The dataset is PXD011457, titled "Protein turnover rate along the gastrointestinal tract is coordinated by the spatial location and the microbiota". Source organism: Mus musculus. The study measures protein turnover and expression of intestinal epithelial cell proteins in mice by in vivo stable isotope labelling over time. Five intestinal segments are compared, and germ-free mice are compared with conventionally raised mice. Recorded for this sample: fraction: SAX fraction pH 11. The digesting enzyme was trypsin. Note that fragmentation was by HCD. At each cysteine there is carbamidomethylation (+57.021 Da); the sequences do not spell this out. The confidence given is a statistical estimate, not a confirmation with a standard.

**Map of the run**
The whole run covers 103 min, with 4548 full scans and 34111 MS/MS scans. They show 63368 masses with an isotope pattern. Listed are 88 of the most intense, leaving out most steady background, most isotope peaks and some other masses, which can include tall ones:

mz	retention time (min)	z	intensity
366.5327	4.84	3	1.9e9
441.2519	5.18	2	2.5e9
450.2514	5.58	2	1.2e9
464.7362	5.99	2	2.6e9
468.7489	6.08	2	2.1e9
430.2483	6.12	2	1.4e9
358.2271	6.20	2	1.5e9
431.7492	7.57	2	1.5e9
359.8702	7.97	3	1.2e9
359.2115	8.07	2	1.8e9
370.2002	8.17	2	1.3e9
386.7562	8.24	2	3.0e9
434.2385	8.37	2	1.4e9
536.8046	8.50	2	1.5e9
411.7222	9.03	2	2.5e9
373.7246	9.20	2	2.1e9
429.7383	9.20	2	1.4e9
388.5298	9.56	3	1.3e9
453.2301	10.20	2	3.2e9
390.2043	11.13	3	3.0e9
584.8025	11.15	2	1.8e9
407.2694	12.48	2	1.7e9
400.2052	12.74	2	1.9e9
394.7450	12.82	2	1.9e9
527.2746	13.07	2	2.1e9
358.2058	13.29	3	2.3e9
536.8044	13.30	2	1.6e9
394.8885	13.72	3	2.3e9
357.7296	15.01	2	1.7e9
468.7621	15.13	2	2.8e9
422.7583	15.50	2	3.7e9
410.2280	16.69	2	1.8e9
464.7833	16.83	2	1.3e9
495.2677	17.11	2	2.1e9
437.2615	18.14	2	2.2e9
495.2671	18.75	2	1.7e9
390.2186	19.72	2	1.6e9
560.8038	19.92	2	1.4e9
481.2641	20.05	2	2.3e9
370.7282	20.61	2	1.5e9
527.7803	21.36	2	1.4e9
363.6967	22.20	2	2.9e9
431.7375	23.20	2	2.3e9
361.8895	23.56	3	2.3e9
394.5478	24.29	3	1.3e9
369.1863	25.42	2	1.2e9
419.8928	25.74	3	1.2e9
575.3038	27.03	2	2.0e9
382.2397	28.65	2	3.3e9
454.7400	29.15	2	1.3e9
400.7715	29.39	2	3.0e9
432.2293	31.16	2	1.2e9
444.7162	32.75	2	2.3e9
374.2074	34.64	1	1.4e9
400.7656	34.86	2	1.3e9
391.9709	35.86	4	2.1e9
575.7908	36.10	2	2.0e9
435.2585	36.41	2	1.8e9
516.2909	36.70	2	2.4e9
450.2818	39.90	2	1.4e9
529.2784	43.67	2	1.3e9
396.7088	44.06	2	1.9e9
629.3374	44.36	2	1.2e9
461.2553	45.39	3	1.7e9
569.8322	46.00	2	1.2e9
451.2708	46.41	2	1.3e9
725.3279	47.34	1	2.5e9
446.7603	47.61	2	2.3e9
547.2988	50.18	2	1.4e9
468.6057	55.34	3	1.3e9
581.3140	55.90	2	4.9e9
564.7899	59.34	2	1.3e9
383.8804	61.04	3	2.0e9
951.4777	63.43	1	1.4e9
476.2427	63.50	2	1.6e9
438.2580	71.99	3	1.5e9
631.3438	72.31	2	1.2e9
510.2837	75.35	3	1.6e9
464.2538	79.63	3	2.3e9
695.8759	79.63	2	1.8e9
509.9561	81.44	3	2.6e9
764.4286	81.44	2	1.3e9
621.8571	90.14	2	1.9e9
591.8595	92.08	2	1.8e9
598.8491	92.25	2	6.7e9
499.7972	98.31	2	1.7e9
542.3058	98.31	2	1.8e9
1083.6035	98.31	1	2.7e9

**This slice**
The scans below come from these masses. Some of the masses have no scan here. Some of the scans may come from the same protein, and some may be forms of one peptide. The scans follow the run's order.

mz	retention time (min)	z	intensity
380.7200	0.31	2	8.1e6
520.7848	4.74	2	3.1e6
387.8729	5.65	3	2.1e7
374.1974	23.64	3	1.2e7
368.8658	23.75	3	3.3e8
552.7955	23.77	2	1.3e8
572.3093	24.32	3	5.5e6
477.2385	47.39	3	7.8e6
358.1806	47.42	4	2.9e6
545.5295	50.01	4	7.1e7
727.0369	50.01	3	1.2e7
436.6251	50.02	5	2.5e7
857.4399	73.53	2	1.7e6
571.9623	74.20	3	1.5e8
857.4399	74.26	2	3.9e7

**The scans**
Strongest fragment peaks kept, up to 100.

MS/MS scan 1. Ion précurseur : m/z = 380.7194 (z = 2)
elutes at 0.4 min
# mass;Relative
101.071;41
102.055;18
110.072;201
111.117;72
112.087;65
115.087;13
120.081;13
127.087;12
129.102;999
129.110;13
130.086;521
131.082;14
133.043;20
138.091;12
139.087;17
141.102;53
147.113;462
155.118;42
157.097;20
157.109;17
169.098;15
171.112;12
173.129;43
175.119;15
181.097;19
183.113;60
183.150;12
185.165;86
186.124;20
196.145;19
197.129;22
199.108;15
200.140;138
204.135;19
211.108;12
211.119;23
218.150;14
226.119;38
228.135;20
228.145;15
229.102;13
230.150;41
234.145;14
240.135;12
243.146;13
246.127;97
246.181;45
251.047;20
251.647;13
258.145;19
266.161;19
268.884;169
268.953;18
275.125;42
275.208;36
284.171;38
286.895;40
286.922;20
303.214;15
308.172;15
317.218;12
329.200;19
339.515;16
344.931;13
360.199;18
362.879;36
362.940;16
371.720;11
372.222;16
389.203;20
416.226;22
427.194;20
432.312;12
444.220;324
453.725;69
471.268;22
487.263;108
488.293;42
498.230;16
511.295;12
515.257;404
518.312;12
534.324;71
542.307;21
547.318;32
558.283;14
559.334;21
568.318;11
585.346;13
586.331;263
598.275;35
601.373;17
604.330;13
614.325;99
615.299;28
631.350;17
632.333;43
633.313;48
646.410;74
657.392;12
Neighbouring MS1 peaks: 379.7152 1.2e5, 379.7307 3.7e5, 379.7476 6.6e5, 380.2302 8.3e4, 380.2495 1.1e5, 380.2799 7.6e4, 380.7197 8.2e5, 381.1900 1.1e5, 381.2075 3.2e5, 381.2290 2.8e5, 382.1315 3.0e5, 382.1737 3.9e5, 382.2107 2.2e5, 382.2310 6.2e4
Likeliest peptide: RASEAVK
Confidence: probable
Protein: Mitochondrial proton/calcium exchanger protein (Letm1, Q9Z2I0)
Assignments:
m/z 102.055: immonium E
m/z 112.087: immonium R-NH3
m/z 129.102: y(1)-H2O+
m/z 130.086: y(1)-NH3+
m/z 147.113: y(1)+
m/z 211.119: b(2)-NH3+
m/z 228.145: b(2)+
m/z 246.181: y(2)+
m/z 258.145: y(5)-H2O++
m/z 317.218: y(3)+
m/z 416.226: a(4)+
m/z 427.194: b(4)-NH3+
m/z 444.220: b(4)+
m/z 487.263: a(5)+
m/z 498.230: b(5)-NH3+
m/z 515.257: b(5)+
m/z 586.331: a(6)+
m/z 604.330: y(6)+
m/z 614.325: b(6)+

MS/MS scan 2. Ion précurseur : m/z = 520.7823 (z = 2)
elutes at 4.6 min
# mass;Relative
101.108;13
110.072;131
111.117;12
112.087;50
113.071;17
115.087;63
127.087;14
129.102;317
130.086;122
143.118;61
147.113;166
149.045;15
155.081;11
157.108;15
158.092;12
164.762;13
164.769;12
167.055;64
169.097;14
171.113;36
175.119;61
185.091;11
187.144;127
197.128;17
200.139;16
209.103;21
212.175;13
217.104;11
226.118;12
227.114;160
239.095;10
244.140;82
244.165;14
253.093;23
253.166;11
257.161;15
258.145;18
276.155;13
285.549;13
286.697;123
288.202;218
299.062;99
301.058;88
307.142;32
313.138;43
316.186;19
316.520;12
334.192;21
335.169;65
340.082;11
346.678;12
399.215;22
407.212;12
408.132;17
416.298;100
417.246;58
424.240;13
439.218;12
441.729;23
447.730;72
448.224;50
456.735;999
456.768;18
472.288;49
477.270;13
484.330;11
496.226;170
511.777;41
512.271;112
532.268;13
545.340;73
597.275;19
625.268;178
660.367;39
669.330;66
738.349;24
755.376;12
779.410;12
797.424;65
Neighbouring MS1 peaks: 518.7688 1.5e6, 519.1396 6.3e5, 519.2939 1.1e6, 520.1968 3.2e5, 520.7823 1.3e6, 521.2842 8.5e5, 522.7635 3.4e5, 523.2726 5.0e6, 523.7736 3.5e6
Likeliest peptide: SRHDEIRK
Confidence: confident
Protein: Pituitary tumor-transforming gene 1 protein-interacting protein (Pttg1ip, Q8R143)
Assignments:
m/z 101.108: immonium K
m/z 110.072: immonium H
m/z 112.087: immonium R-NH3
m/z 129.102: y(1)-H2O+
m/z 130.086: y(1)-NH3+
m/z 147.113: y(1)+
m/z 227.114: b(2)-NH3+
m/z 244.140: b(2)+
m/z 313.138: b(5)++
m/z 399.215: y(6)++
m/z 416.298: y(3)+
m/z 439.218: b(7)-NH3++
m/z 447.730: b(7)++
m/z 477.270: y(7)++
m/z 496.226: b(4)+
m/z 511.777: prec-H2O++
m/z 512.271: prec-NH3++
m/z 545.340: y(4)+
m/z 597.275: a(5)+
m/z 625.268: b(5)+
m/z 660.367: y(5)+
m/z 738.349: b(6)+
m/z 779.410: y(6)-H2O+
m/z 797.424: y(6)+

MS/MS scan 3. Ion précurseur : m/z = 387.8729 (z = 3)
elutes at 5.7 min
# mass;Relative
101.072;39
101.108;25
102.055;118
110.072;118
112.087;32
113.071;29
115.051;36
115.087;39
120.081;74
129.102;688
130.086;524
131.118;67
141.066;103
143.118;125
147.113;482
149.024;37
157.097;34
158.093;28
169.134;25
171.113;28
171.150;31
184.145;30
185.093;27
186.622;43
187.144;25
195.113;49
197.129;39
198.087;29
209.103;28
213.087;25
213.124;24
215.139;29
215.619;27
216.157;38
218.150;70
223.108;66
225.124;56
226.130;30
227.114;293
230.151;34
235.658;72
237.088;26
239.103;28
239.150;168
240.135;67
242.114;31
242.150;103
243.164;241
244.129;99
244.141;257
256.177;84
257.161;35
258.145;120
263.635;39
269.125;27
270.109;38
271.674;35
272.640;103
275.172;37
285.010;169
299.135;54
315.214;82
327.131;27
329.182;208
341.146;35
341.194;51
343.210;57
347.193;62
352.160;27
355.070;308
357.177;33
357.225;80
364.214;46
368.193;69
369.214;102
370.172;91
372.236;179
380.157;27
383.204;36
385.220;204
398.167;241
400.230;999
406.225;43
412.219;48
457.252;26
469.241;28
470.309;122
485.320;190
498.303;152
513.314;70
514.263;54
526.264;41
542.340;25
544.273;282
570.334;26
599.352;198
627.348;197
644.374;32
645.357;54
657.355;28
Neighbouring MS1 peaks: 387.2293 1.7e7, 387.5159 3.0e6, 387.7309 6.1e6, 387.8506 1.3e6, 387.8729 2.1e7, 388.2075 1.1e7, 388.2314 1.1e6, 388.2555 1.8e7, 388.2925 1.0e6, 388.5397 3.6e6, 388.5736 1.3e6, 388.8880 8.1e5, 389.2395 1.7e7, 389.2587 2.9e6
Likeliest peptide: no peptide assigned

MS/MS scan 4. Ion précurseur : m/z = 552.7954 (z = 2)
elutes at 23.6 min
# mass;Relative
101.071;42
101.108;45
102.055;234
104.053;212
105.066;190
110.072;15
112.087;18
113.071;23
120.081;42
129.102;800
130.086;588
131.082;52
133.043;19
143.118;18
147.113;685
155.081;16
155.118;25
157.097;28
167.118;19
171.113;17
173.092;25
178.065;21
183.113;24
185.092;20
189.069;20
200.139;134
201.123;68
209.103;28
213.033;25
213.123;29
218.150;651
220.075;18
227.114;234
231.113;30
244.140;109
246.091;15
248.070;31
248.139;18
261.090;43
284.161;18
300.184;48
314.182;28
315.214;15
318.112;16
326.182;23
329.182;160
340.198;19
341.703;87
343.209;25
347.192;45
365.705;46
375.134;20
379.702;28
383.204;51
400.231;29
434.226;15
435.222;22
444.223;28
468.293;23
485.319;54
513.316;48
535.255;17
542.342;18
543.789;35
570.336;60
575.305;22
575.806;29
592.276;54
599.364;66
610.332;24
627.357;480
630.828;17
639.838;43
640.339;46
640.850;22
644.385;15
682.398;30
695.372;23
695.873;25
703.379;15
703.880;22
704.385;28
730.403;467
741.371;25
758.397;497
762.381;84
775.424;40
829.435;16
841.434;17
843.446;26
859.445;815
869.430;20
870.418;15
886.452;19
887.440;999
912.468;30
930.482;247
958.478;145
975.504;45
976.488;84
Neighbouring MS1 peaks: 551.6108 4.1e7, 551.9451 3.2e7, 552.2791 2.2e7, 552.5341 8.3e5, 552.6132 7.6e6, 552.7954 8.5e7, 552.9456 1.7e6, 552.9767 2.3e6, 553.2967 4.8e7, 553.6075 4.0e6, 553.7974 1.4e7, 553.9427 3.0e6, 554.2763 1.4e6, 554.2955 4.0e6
Likeliest peptide: SRVGLGGMEAK
Confidence: confident
Protein: Delta-1-pyrroline-5-carboxylate synthase (Aldh18a1, Q9Z110)
Assignments:
m/z 101.108: immonium K
m/z 102.055: immonium E
m/z 104.053: immonium M
m/z 112.087: immonium R-NH3
m/z 129.102: y(1)-H2O+
m/z 130.086: y(1)-NH3+
m/z 143.118: internal GL-CO
m/z 147.113: y(1)+
m/z 157.097: internal VG
m/z 171.113: internal GL
m/z 189.069: internal GM
m/z 200.139: y(2)-H2O+
m/z 201.123: y(2)-NH3+
m/z 218.150: y(2)+
m/z 227.114: b(2)-NH3+
m/z 244.140: b(2)+
m/z 246.091: internal GGM
m/z 261.090: internal ME
m/z 314.182: b(7)++
m/z 315.214: a(3)+
m/z 318.112: internal GME
m/z 326.182: b(3)-NH3+
m/z 329.182: y(3)-H2O+
m/z 343.209: b(3)+
m/z 347.192: y(3)+
m/z 375.134: internal GGME
m/z 379.702: b(8)++
m/z 383.204: b(4)-NH3+
m/z 400.231: b(4)+
m/z 435.222: b(9)-H2O++
m/z 444.223: b(9)++
m/z 485.319: a(5)+
m/z 513.316: b(5)+
m/z 535.255: y(5)+
m/z 542.342: a(6)+
m/z 543.789: prec-H2O++
m/z 570.336: b(6)+
m/z 592.276: y(6)+
m/z 599.364: a(7)+
m/z 610.332: b(7)-NH3+
m/z 627.357: b(7)+
m/z 730.403: a(8)+
m/z 741.371: b(8)-NH3+
m/z 758.397: b(8)+
m/z 762.381: y(8)+
m/z 843.446: y(9)-H2O+
m/z 859.445: a(9)+
m/z 869.430: b(9)-H2O+
m/z 870.418: b(9)-NH3+
m/z 887.440: b(9)+
m/z 930.482: a(10)+
m/z 958.478: b(10)+

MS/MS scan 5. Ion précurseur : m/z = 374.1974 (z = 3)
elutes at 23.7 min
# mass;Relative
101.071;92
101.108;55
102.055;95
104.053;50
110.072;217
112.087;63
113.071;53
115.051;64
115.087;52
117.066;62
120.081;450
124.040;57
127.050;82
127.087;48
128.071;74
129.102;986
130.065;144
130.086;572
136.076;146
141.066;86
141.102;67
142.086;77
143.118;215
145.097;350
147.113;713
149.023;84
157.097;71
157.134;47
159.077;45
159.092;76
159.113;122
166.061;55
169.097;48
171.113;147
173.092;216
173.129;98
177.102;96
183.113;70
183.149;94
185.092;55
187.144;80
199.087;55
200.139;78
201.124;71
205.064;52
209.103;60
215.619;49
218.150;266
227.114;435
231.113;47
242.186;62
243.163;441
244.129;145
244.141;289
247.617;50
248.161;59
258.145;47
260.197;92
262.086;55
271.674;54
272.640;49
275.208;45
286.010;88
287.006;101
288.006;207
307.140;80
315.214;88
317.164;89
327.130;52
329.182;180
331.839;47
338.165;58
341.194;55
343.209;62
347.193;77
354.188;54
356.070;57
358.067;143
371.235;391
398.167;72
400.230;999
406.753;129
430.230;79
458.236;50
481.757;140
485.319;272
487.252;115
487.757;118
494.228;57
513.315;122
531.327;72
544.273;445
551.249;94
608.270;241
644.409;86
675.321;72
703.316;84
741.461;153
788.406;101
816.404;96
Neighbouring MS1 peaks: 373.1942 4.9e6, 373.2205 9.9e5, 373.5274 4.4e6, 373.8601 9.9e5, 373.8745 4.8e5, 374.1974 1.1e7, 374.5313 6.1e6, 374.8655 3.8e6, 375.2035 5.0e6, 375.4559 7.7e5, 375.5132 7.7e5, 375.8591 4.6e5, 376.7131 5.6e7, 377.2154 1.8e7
Relative to scan 4, the neutral mass is about 15.99 Da heavier. Shared peaks include scan 4's b(2)+, b(3)+, b(4)+, b(5)+, y(1)+, y(2)+ and y(3)+. Moved by the same mass: that scan's y(5)+ to 551.249, y(6)+ to 608.270.
Likeliest peptide: SRVGLGGM(ox)EAK
Confidence: confident
Protein: Delta-1-pyrroline-5-carboxylate synthase (Aldh18a1, Q9Z110)
Assignments:
m/z 101.108: immonium K
m/z 102.055: immonium E
m/z 104.053: immonium M
m/z 112.087: immonium R-NH3
m/z 129.102: y(1)-H2O+
m/z 130.086: y(1)-NH3+
m/z 147.113: y(1)+
m/z 200.139: y(2)-H2O+
m/z 201.124: y(2)-NH3+
m/z 215.619: y(4)-CH4SO++
m/z 218.150: y(2)+
m/z 227.114: b(2)-NH3+
m/z 244.141: b(2)+
m/z 247.617: y(4)++
m/z 262.086: internal GGM(ox)
m/z 315.214: a(3)+
m/z 329.182: y(3)-H2O+
m/z 343.209: b(3)+
m/z 347.193: y(3)+
m/z 400.230: b(4)+
m/z 430.230: y(4)-CH4SO+
m/z 485.319: a(5)+
m/z 487.252: y(5)-CH4SO+
m/z 494.228: y(4)+
m/z 513.315: b(5)+
m/z 544.273: y(6)-CH4SO+
m/z 551.249: y(5)+
m/z 608.270: y(6)+

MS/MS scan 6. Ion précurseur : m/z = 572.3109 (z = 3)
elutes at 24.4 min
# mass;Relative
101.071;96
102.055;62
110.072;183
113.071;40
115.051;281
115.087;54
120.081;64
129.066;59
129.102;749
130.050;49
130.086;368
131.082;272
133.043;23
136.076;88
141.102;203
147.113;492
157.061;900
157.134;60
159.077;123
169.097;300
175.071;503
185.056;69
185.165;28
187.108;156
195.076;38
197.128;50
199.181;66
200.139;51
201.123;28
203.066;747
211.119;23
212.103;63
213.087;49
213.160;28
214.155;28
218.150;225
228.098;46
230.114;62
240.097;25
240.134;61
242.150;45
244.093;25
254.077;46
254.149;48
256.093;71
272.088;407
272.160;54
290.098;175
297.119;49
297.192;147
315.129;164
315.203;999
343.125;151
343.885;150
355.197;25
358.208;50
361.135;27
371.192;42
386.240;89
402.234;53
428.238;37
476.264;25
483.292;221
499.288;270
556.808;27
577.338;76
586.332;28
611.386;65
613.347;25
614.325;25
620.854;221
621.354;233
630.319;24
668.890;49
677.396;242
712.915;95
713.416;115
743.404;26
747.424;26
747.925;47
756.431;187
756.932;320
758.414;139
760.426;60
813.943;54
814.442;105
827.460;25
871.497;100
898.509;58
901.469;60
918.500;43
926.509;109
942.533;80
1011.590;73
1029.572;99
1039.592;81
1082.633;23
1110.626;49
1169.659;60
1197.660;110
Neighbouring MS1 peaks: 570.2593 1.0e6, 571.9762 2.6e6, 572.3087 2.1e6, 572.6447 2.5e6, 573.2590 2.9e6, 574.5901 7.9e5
Likeliest peptide: SDSALSARVSEKPAPAK as its M+1 isotope
Confidence: confident
Protein: DNA topoisomerase 2-alpha (Top2a, Q01320)
Assignments:
m/z 102.055: immonium E
m/z 129.102: y(1)-H2O+
m/z 130.086: y(1)-NH3+
m/z 131.082: internal SA-CO
m/z 141.102: internal PA-CO
m/z 147.113: y(1)+
m/z 159.077: internal SA
m/z 169.097: internal PA
m/z 175.071: a(2)+
m/z 185.056: b(2)-H2O+
m/z 187.108: internal VS
m/z 200.139: y(2)-H2O+
m/z 201.123: y(2)-NH3+
m/z 203.066: b(2)+
m/z 218.150: y(2)+
m/z 240.134: internal APA
m/z 242.150: y(5)++
m/z 254.149: internal SAL-H2O
m/z 272.088: b(3)-H2O+
m/z 272.160: internal SAL
m/z 290.098: b(3)+
m/z 297.192: y(3)-H2O+
m/z 315.203: y(3)+
m/z 343.125: b(4)-H2O+
m/z 355.197: internal EKP
m/z 361.135: b(4)+
m/z 386.240: y(4)+
m/z 483.292: y(5)+
m/z 577.338: y(11)++
m/z 611.386: y(6)+
m/z 620.854: y(12)++
m/z 621.354: y(12)++ iso1
m/z 677.396: y(13)++
m/z 712.915: y(14)++
m/z 713.416: y(14)++ iso1
m/z 747.424: y(15)-H2O++
m/z 747.925: y(15)-H2O++ iso1
m/z 756.431: y(15)++
m/z 756.932: y(15)++ iso1
m/z 813.943: y(16)++
m/z 814.442: y(16)++ iso1
m/z 827.460: y(8)+
m/z 1082.633: y(10)+

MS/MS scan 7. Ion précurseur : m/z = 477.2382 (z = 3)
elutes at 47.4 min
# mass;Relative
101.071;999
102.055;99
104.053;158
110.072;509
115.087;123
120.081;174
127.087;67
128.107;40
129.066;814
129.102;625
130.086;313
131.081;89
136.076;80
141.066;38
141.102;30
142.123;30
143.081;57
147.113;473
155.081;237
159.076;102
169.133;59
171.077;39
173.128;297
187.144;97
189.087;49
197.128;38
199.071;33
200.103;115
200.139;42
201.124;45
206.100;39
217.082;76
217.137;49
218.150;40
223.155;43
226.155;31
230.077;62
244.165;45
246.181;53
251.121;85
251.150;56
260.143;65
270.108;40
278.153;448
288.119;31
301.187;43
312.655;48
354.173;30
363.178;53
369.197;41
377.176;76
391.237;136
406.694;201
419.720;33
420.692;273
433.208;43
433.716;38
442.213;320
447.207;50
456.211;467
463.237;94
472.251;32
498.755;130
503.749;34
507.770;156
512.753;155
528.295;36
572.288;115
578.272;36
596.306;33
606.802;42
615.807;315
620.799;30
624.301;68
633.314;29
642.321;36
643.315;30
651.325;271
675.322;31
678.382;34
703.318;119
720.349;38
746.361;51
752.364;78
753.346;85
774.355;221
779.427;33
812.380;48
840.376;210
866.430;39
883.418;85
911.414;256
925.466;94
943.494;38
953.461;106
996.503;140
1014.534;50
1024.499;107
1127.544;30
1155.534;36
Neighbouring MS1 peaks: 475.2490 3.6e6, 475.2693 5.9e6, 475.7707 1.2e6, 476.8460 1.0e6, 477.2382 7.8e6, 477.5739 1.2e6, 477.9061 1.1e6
Likeliest peptide: GAASEAGRAMHLMK
Confidence: confident
Protein: Protein FAM50A (Fam50a, Q9WV03)
Assignments:
m/z 101.071: a(2)+
m/z 102.055: immonium E
m/z 104.053: immonium M
m/z 110.072: immonium H
m/z 115.087: internal AA-CO
m/z 129.066: b(2)+
m/z 129.102: y(1)-H2O+
m/z 130.086: y(1)-NH3+
m/z 131.081: internal AS-CO
m/z 141.066: internal AS-H2O
m/z 143.081: internal AA
m/z 147.113: y(1)+
m/z 159.076: internal AS
m/z 189.087: internal SE-CO
m/z 199.071: internal SE-H2O
m/z 200.103: b(3)+
m/z 217.082: internal SE
m/z 223.155: internal HL-CO
m/z 251.150: internal HL
m/z 260.143: y(2)-H2O+
m/z 270.108: internal ASE-H2O
m/z 278.153: y(2)+
m/z 288.119: internal ASE
m/z 391.237: y(3)+
m/z 472.251: y(8)++
m/z 507.770: y(9)++
m/z 528.295: y(4)+
m/z 572.288: y(10)++
m/z 606.802: y(11)-H2O++
m/z 615.807: y(11)++
m/z 651.325: y(12)++
m/z 943.494: y(8)+
m/z 1014.534: y(9)+

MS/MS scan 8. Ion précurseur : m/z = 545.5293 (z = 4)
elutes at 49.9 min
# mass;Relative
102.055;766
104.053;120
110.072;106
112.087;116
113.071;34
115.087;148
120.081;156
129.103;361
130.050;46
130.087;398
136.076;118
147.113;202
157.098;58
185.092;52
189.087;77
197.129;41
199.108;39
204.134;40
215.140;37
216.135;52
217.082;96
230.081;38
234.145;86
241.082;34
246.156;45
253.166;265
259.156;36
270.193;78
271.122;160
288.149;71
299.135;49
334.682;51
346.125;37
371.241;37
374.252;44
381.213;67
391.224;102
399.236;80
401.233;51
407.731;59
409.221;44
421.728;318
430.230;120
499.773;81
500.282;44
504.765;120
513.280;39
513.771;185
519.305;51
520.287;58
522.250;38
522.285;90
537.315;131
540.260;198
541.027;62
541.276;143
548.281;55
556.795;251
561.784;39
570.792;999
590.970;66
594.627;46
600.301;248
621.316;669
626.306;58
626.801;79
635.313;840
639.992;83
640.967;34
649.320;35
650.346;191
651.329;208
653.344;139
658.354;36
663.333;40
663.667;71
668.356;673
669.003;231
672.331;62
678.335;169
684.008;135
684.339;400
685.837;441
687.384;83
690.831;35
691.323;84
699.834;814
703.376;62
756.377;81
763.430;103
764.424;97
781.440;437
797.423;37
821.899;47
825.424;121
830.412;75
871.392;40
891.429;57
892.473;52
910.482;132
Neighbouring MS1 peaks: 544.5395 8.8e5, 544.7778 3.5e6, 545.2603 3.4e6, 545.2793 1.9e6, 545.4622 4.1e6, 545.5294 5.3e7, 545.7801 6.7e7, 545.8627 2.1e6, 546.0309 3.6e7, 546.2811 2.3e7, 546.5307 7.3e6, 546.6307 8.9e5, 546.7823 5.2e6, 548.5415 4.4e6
Likeliest peptide: IRETGERPSNEEIMRFSK
Confidence: confident
Protein: Mitochondrial proton/calcium exchanger protein (Letm1, Q9Z2I0)
Assignments:
m/z 102.055: immonium E
m/z 104.053: immonium M
m/z 112.087: immonium R-NH3
m/z 120.081: immonium F
m/z 129.103: y(1)-H2O+
m/z 130.087: y(1)-NH3+
m/z 147.113: y(1)+
m/z 157.098: internal PS-CO
m/z 185.092: internal PS
m/z 216.135: y(2)-H2O+
m/z 234.145: y(2)+
m/z 253.166: b(2)-NH3+
m/z 270.193: b(2)+
m/z 288.149: internal MR
m/z 299.135: internal PSN
m/z 334.682: y(5)++
m/z 371.241: a(3)+
m/z 381.213: y(3)+
m/z 391.224: y(6)++
m/z 399.236: b(3)+
m/z 401.233: internal IMR
m/z 421.728: b(7)++
m/z 500.282: b(4)+
m/z 504.765: b(9)-H2O++
m/z 513.771: b(9)++
m/z 519.305: y(4)-H2O+
m/z 520.287: y(4)-NH3+
m/z 522.250: internal MRFS
m/z 537.315: y(4)+
m/z 541.027: prec-H2O++++
m/z 541.276: prec-NH3++++
m/z 561.784: b(10)-H2O++
m/z 570.792: b(10)++
m/z 600.301: b(15)+++
m/z 626.306: b(11)-H2O++
m/z 626.801: b(11)-NH3++
m/z 635.313: b(11)++
m/z 649.320: b(16)+++
m/z 650.346: y(5)-H2O+
m/z 651.329: y(5)-NH3+
m/z 668.356: y(5)+
m/z 678.335: b(17)+++
m/z 690.831: b(12)-H2O++
m/z 691.323: b(12)-NH3++
m/z 699.834: b(12)++
m/z 756.377: b(13)++
m/z 763.430: y(6)-H2O+
m/z 781.440: y(6)+
m/z 821.899: b(14)++
m/z 825.424: b(7)-NH3+
m/z 891.429: b(15)-NH3++
m/z 892.473: y(7)-H2O+
m/z 910.482: y(7)+

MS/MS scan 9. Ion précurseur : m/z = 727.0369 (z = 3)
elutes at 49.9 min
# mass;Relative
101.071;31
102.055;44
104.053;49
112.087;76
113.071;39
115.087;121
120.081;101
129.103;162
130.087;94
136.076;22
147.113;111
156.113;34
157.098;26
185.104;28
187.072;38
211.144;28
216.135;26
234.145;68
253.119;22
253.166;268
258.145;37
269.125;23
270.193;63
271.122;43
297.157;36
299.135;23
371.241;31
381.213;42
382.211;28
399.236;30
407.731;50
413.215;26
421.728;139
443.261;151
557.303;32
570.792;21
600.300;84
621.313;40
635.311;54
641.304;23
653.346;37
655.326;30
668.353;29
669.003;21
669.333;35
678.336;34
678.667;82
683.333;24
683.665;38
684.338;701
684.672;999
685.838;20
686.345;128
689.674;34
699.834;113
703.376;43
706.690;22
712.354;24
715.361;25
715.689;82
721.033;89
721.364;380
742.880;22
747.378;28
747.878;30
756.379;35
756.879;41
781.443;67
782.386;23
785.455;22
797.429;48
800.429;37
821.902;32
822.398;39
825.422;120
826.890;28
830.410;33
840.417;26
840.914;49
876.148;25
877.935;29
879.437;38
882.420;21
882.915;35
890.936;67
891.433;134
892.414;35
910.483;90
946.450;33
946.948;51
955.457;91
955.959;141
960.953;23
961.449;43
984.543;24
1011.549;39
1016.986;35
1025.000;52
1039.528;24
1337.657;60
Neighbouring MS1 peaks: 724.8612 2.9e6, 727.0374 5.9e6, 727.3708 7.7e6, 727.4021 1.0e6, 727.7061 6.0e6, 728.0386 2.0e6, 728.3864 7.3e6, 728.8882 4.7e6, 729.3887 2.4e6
Same neutral mass as scan 8, at another charge and at about the same time. Shared peaks include that scan's b(13)++, b(14)++, y(1)+, y(2)+, y(3)+, y(5)+, y(6)+ and y(7)+.
Likeliest peptide: IRETGERPSNEEIMRFSK
Confidence: confident
Protein: Mitochondrial proton/calcium exchanger protein (Letm1, Q9Z2I0)
Assignments:
m/z 102.055: immonium E
m/z 104.053: immonium M
m/z 112.087: immonium R-NH3
m/z 120.081: immonium F
m/z 129.103: y(1)-H2O+
m/z 130.087: y(1)-NH3+
m/z 147.113: y(1)+
m/z 187.072: internal GE
m/z 216.135: y(2)-H2O+
m/z 234.145: y(2)+
m/z 253.166: b(2)-NH3+
m/z 270.193: b(2)+
m/z 299.135: internal PSN
m/z 371.241: a(3)+
m/z 381.213: y(3)+
m/z 382.211: b(3)-NH3+
m/z 399.236: b(3)+
m/z 413.215: b(7)-NH3++
m/z 421.728: b(7)++
m/z 557.303: b(5)+
m/z 570.792: b(10)++
m/z 635.311: b(11)++
m/z 668.353: y(5)+
m/z 669.333: y(11)++
m/z 686.345: b(6)+
m/z 699.834: b(12)++
m/z 721.033: prec-H2O+++
m/z 721.364: prec-NH3+++
m/z 747.378: y(12)++
m/z 747.878: y(12)++ iso1
m/z 756.379: b(13)++
m/z 756.879: b(13)++ iso1
m/z 781.443: y(6)+
m/z 821.902: b(14)++
m/z 822.398: b(14)++ iso1
m/z 825.422: b(7)-NH3+
m/z 840.417: y(14)++
m/z 840.914: y(14)++ iso1
m/z 882.420: y(15)-NH3++
m/z 882.915: y(15)-NH3++ iso1
m/z 890.936: y(15)++
m/z 891.433: b(15)-NH3++
m/z 910.483: y(7)+
m/z 946.450: y(16)-H2O++
m/z 946.948: y(16)-NH3++
m/z 955.457: y(16)++
m/z 955.959: y(16)++ iso1
m/z 1016.986: b(17)++
m/z 1025.000: y(17)-NH3++
m/z 1039.528: y(8)+
m/z 1337.657: y(11)+

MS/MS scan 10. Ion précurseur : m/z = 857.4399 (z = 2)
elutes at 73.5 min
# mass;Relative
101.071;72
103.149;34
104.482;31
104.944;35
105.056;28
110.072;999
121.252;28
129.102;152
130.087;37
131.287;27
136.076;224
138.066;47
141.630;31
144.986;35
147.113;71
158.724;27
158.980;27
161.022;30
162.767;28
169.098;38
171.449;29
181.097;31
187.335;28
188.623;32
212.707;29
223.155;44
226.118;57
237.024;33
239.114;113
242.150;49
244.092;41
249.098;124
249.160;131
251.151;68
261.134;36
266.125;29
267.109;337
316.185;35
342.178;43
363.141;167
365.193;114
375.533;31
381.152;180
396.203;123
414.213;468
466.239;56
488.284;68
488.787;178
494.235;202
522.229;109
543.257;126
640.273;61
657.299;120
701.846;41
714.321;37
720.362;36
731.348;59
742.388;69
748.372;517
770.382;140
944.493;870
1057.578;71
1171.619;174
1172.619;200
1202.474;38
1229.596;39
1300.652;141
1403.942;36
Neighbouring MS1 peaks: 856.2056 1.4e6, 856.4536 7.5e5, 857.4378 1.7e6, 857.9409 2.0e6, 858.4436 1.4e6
Likeliest peptide: YLHENLPVPQRNFS
Confidence: probable
Protein: Delta-1-pyrroline-5-carboxylate synthase (Aldh18a1, Q9Z110)
Assignments:
m/z 101.071: immonium Q
m/z 110.072: immonium H
m/z 136.076: immonium Y
m/z 223.155: internal LH-CO
m/z 226.118: internal PQ
m/z 239.114: internal HE-CO
m/z 244.092: internal EN
m/z 249.098: internal HE-H2O
m/z 249.160: a(2)+
m/z 251.151: internal LH
m/z 267.109: internal HE
m/z 363.141: internal HEN-H2O
m/z 381.152: internal HEN
m/z 396.203: b(3)-H2O+
m/z 414.213: b(3)+
m/z 494.235: internal LHEN
m/z 543.257: b(4)+
m/z 640.273: b(5)-NH3+
m/z 657.299: b(5)+
m/z 731.348: y(6)-NH3+
m/z 742.388: a(6)+
m/z 748.372: y(6)+
m/z 770.382: b(6)+
m/z 944.493: y(8)+
m/z 1057.578: y(9)+
m/z 1171.619: y(10)+
m/z 1172.619: y(10)+ iso1
m/z 1300.652: y(11)+

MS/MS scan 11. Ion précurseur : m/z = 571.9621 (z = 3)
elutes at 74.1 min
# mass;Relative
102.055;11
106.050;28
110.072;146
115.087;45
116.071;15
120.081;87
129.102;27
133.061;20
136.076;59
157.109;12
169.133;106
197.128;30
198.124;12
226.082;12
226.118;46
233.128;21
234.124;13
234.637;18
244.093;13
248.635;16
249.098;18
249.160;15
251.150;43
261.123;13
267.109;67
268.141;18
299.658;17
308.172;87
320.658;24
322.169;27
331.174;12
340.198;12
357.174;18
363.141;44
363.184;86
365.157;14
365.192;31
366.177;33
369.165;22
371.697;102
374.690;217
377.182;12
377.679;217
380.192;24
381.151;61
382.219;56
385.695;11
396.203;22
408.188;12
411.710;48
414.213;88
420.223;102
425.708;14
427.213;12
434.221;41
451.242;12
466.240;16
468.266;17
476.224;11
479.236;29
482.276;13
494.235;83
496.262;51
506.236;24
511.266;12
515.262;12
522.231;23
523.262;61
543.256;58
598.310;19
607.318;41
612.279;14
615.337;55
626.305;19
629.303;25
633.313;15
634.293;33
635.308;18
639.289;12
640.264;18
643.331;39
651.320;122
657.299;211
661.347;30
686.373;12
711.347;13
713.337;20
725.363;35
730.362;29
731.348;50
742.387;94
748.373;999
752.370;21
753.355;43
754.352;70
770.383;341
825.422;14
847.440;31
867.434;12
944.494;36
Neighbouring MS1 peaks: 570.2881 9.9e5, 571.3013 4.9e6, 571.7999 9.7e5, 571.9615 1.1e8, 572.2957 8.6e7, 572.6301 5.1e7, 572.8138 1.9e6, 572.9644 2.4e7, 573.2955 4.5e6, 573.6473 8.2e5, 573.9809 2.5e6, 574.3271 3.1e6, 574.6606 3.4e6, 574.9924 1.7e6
The same neutral mass as scan 10, at another charge. Shared peaks include scan 10's b(3)+, b(4)+, b(5)+, b(6)+, y(6)+ and y(8)+.
Likeliest peptide: YLHENLPVPQRNFS
Confidence: confident
Protein: Delta-1-pyrroline-5-carboxylate synthase (Aldh18a1, Q9Z110)
Assignments:
m/z 102.055: immonium E
m/z 106.050: y(1)+
m/z 110.072: immonium H
m/z 120.081: immonium F
m/z 136.076: immonium Y
m/z 169.133: internal PV-CO
m/z 197.128: internal PV
m/z 198.124: internal PQ-CO
m/z 226.082: internal EN-H2O
m/z 226.118: internal PQ
m/z 244.093: internal EN
m/z 249.098: internal HE-H2O
m/z 249.160: a(2)+
m/z 251.150: internal LH
m/z 267.109: internal HE
m/z 357.174: internal ENL
m/z 363.141: internal HEN-H2O
m/z 366.177: y(6)-NH3++
m/z 374.690: y(6)++
m/z 377.182: b(6)-NH3++
m/z 380.192: internal LHE
m/z 381.151: internal HEN
m/z 382.219: internal PQR
m/z 385.695: b(6)++
m/z 396.203: b(3)-H2O+
m/z 414.213: b(3)+
m/z 425.708: b(7)-NH3++
m/z 434.221: b(7)++
m/z 494.235: internal LHEN
m/z 496.262: internal PQRN
m/z 506.236: y(4)-NH3+
m/z 515.262: a(4)+
m/z 523.262: y(4)+
m/z 543.256: b(4)+
m/z 629.303: a(5)+
m/z 633.313: y(5)-H2O+
m/z 634.293: y(5)-NH3+
m/z 639.289: b(5)-H2O+
m/z 643.331: internal PQRNF
m/z 651.320: y(5)+
m/z 657.299: b(5)+
m/z 730.362: y(6)-H2O+
m/z 731.348: y(6)-NH3+
m/z 742.387: a(6)+
m/z 748.373: y(6)+
m/z 752.370: b(6)-H2O+
m/z 753.355: b(6)-NH3+
m/z 770.383: b(6)+
m/z 847.440: y(7)+
m/z 867.434: b(7)+
m/z 944.494: y(8)+

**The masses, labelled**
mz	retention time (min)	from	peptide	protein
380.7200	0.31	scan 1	RASEAVK	Letm1
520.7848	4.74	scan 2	SRHDEIRK	Pttg1ip
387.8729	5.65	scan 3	unknown	-
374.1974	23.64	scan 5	SRVGLGGM(ox)EAK	Aldh18a1
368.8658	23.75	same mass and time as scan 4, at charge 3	SRVGLGGMEAK	Aldh18a1
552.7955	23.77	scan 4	SRVGLGGMEAK	Aldh18a1
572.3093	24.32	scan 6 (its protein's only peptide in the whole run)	SDSALSARVSEKPAPAK as its M+1 isotope	Top2a (rests on one peptide)
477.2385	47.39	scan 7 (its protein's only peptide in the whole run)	GAASEAGRAMHLMK	Fam50a (rests on one peptide)
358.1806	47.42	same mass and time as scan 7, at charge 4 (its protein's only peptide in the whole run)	GAASEAGRAMHLMK	Fam50a (rests on one peptide)
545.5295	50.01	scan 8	IRETGERPSNEEIMRFSK	Letm1
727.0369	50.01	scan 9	IRETGERPSNEEIMRFSK	Letm1
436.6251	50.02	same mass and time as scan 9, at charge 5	IRETGERPSNEEIMRFSK	Letm1
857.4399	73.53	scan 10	YLHENLPVPQRNFS	Aldh18a1
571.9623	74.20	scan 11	YLHENLPVPQRNFS	Aldh18a1
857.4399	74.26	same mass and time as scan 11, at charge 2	YLHENLPVPQRNFS	Aldh18a1

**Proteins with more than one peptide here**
- Scans 1, 8 and 9: 2 peptides of Mitochondrial proton/calcium exchanger protein (Letm1, Q9Z2I0). These scans cover residues 292-309 and 485-491 of its 738 residues.
- Scans 4, 5, 10 and 11: 2 peptides of Delta-1-pyrroline-5-carboxylate synthase (Aldh18a1, Q9Z110). These scans cover residues 301-311 and 782-795 of its 795 residues.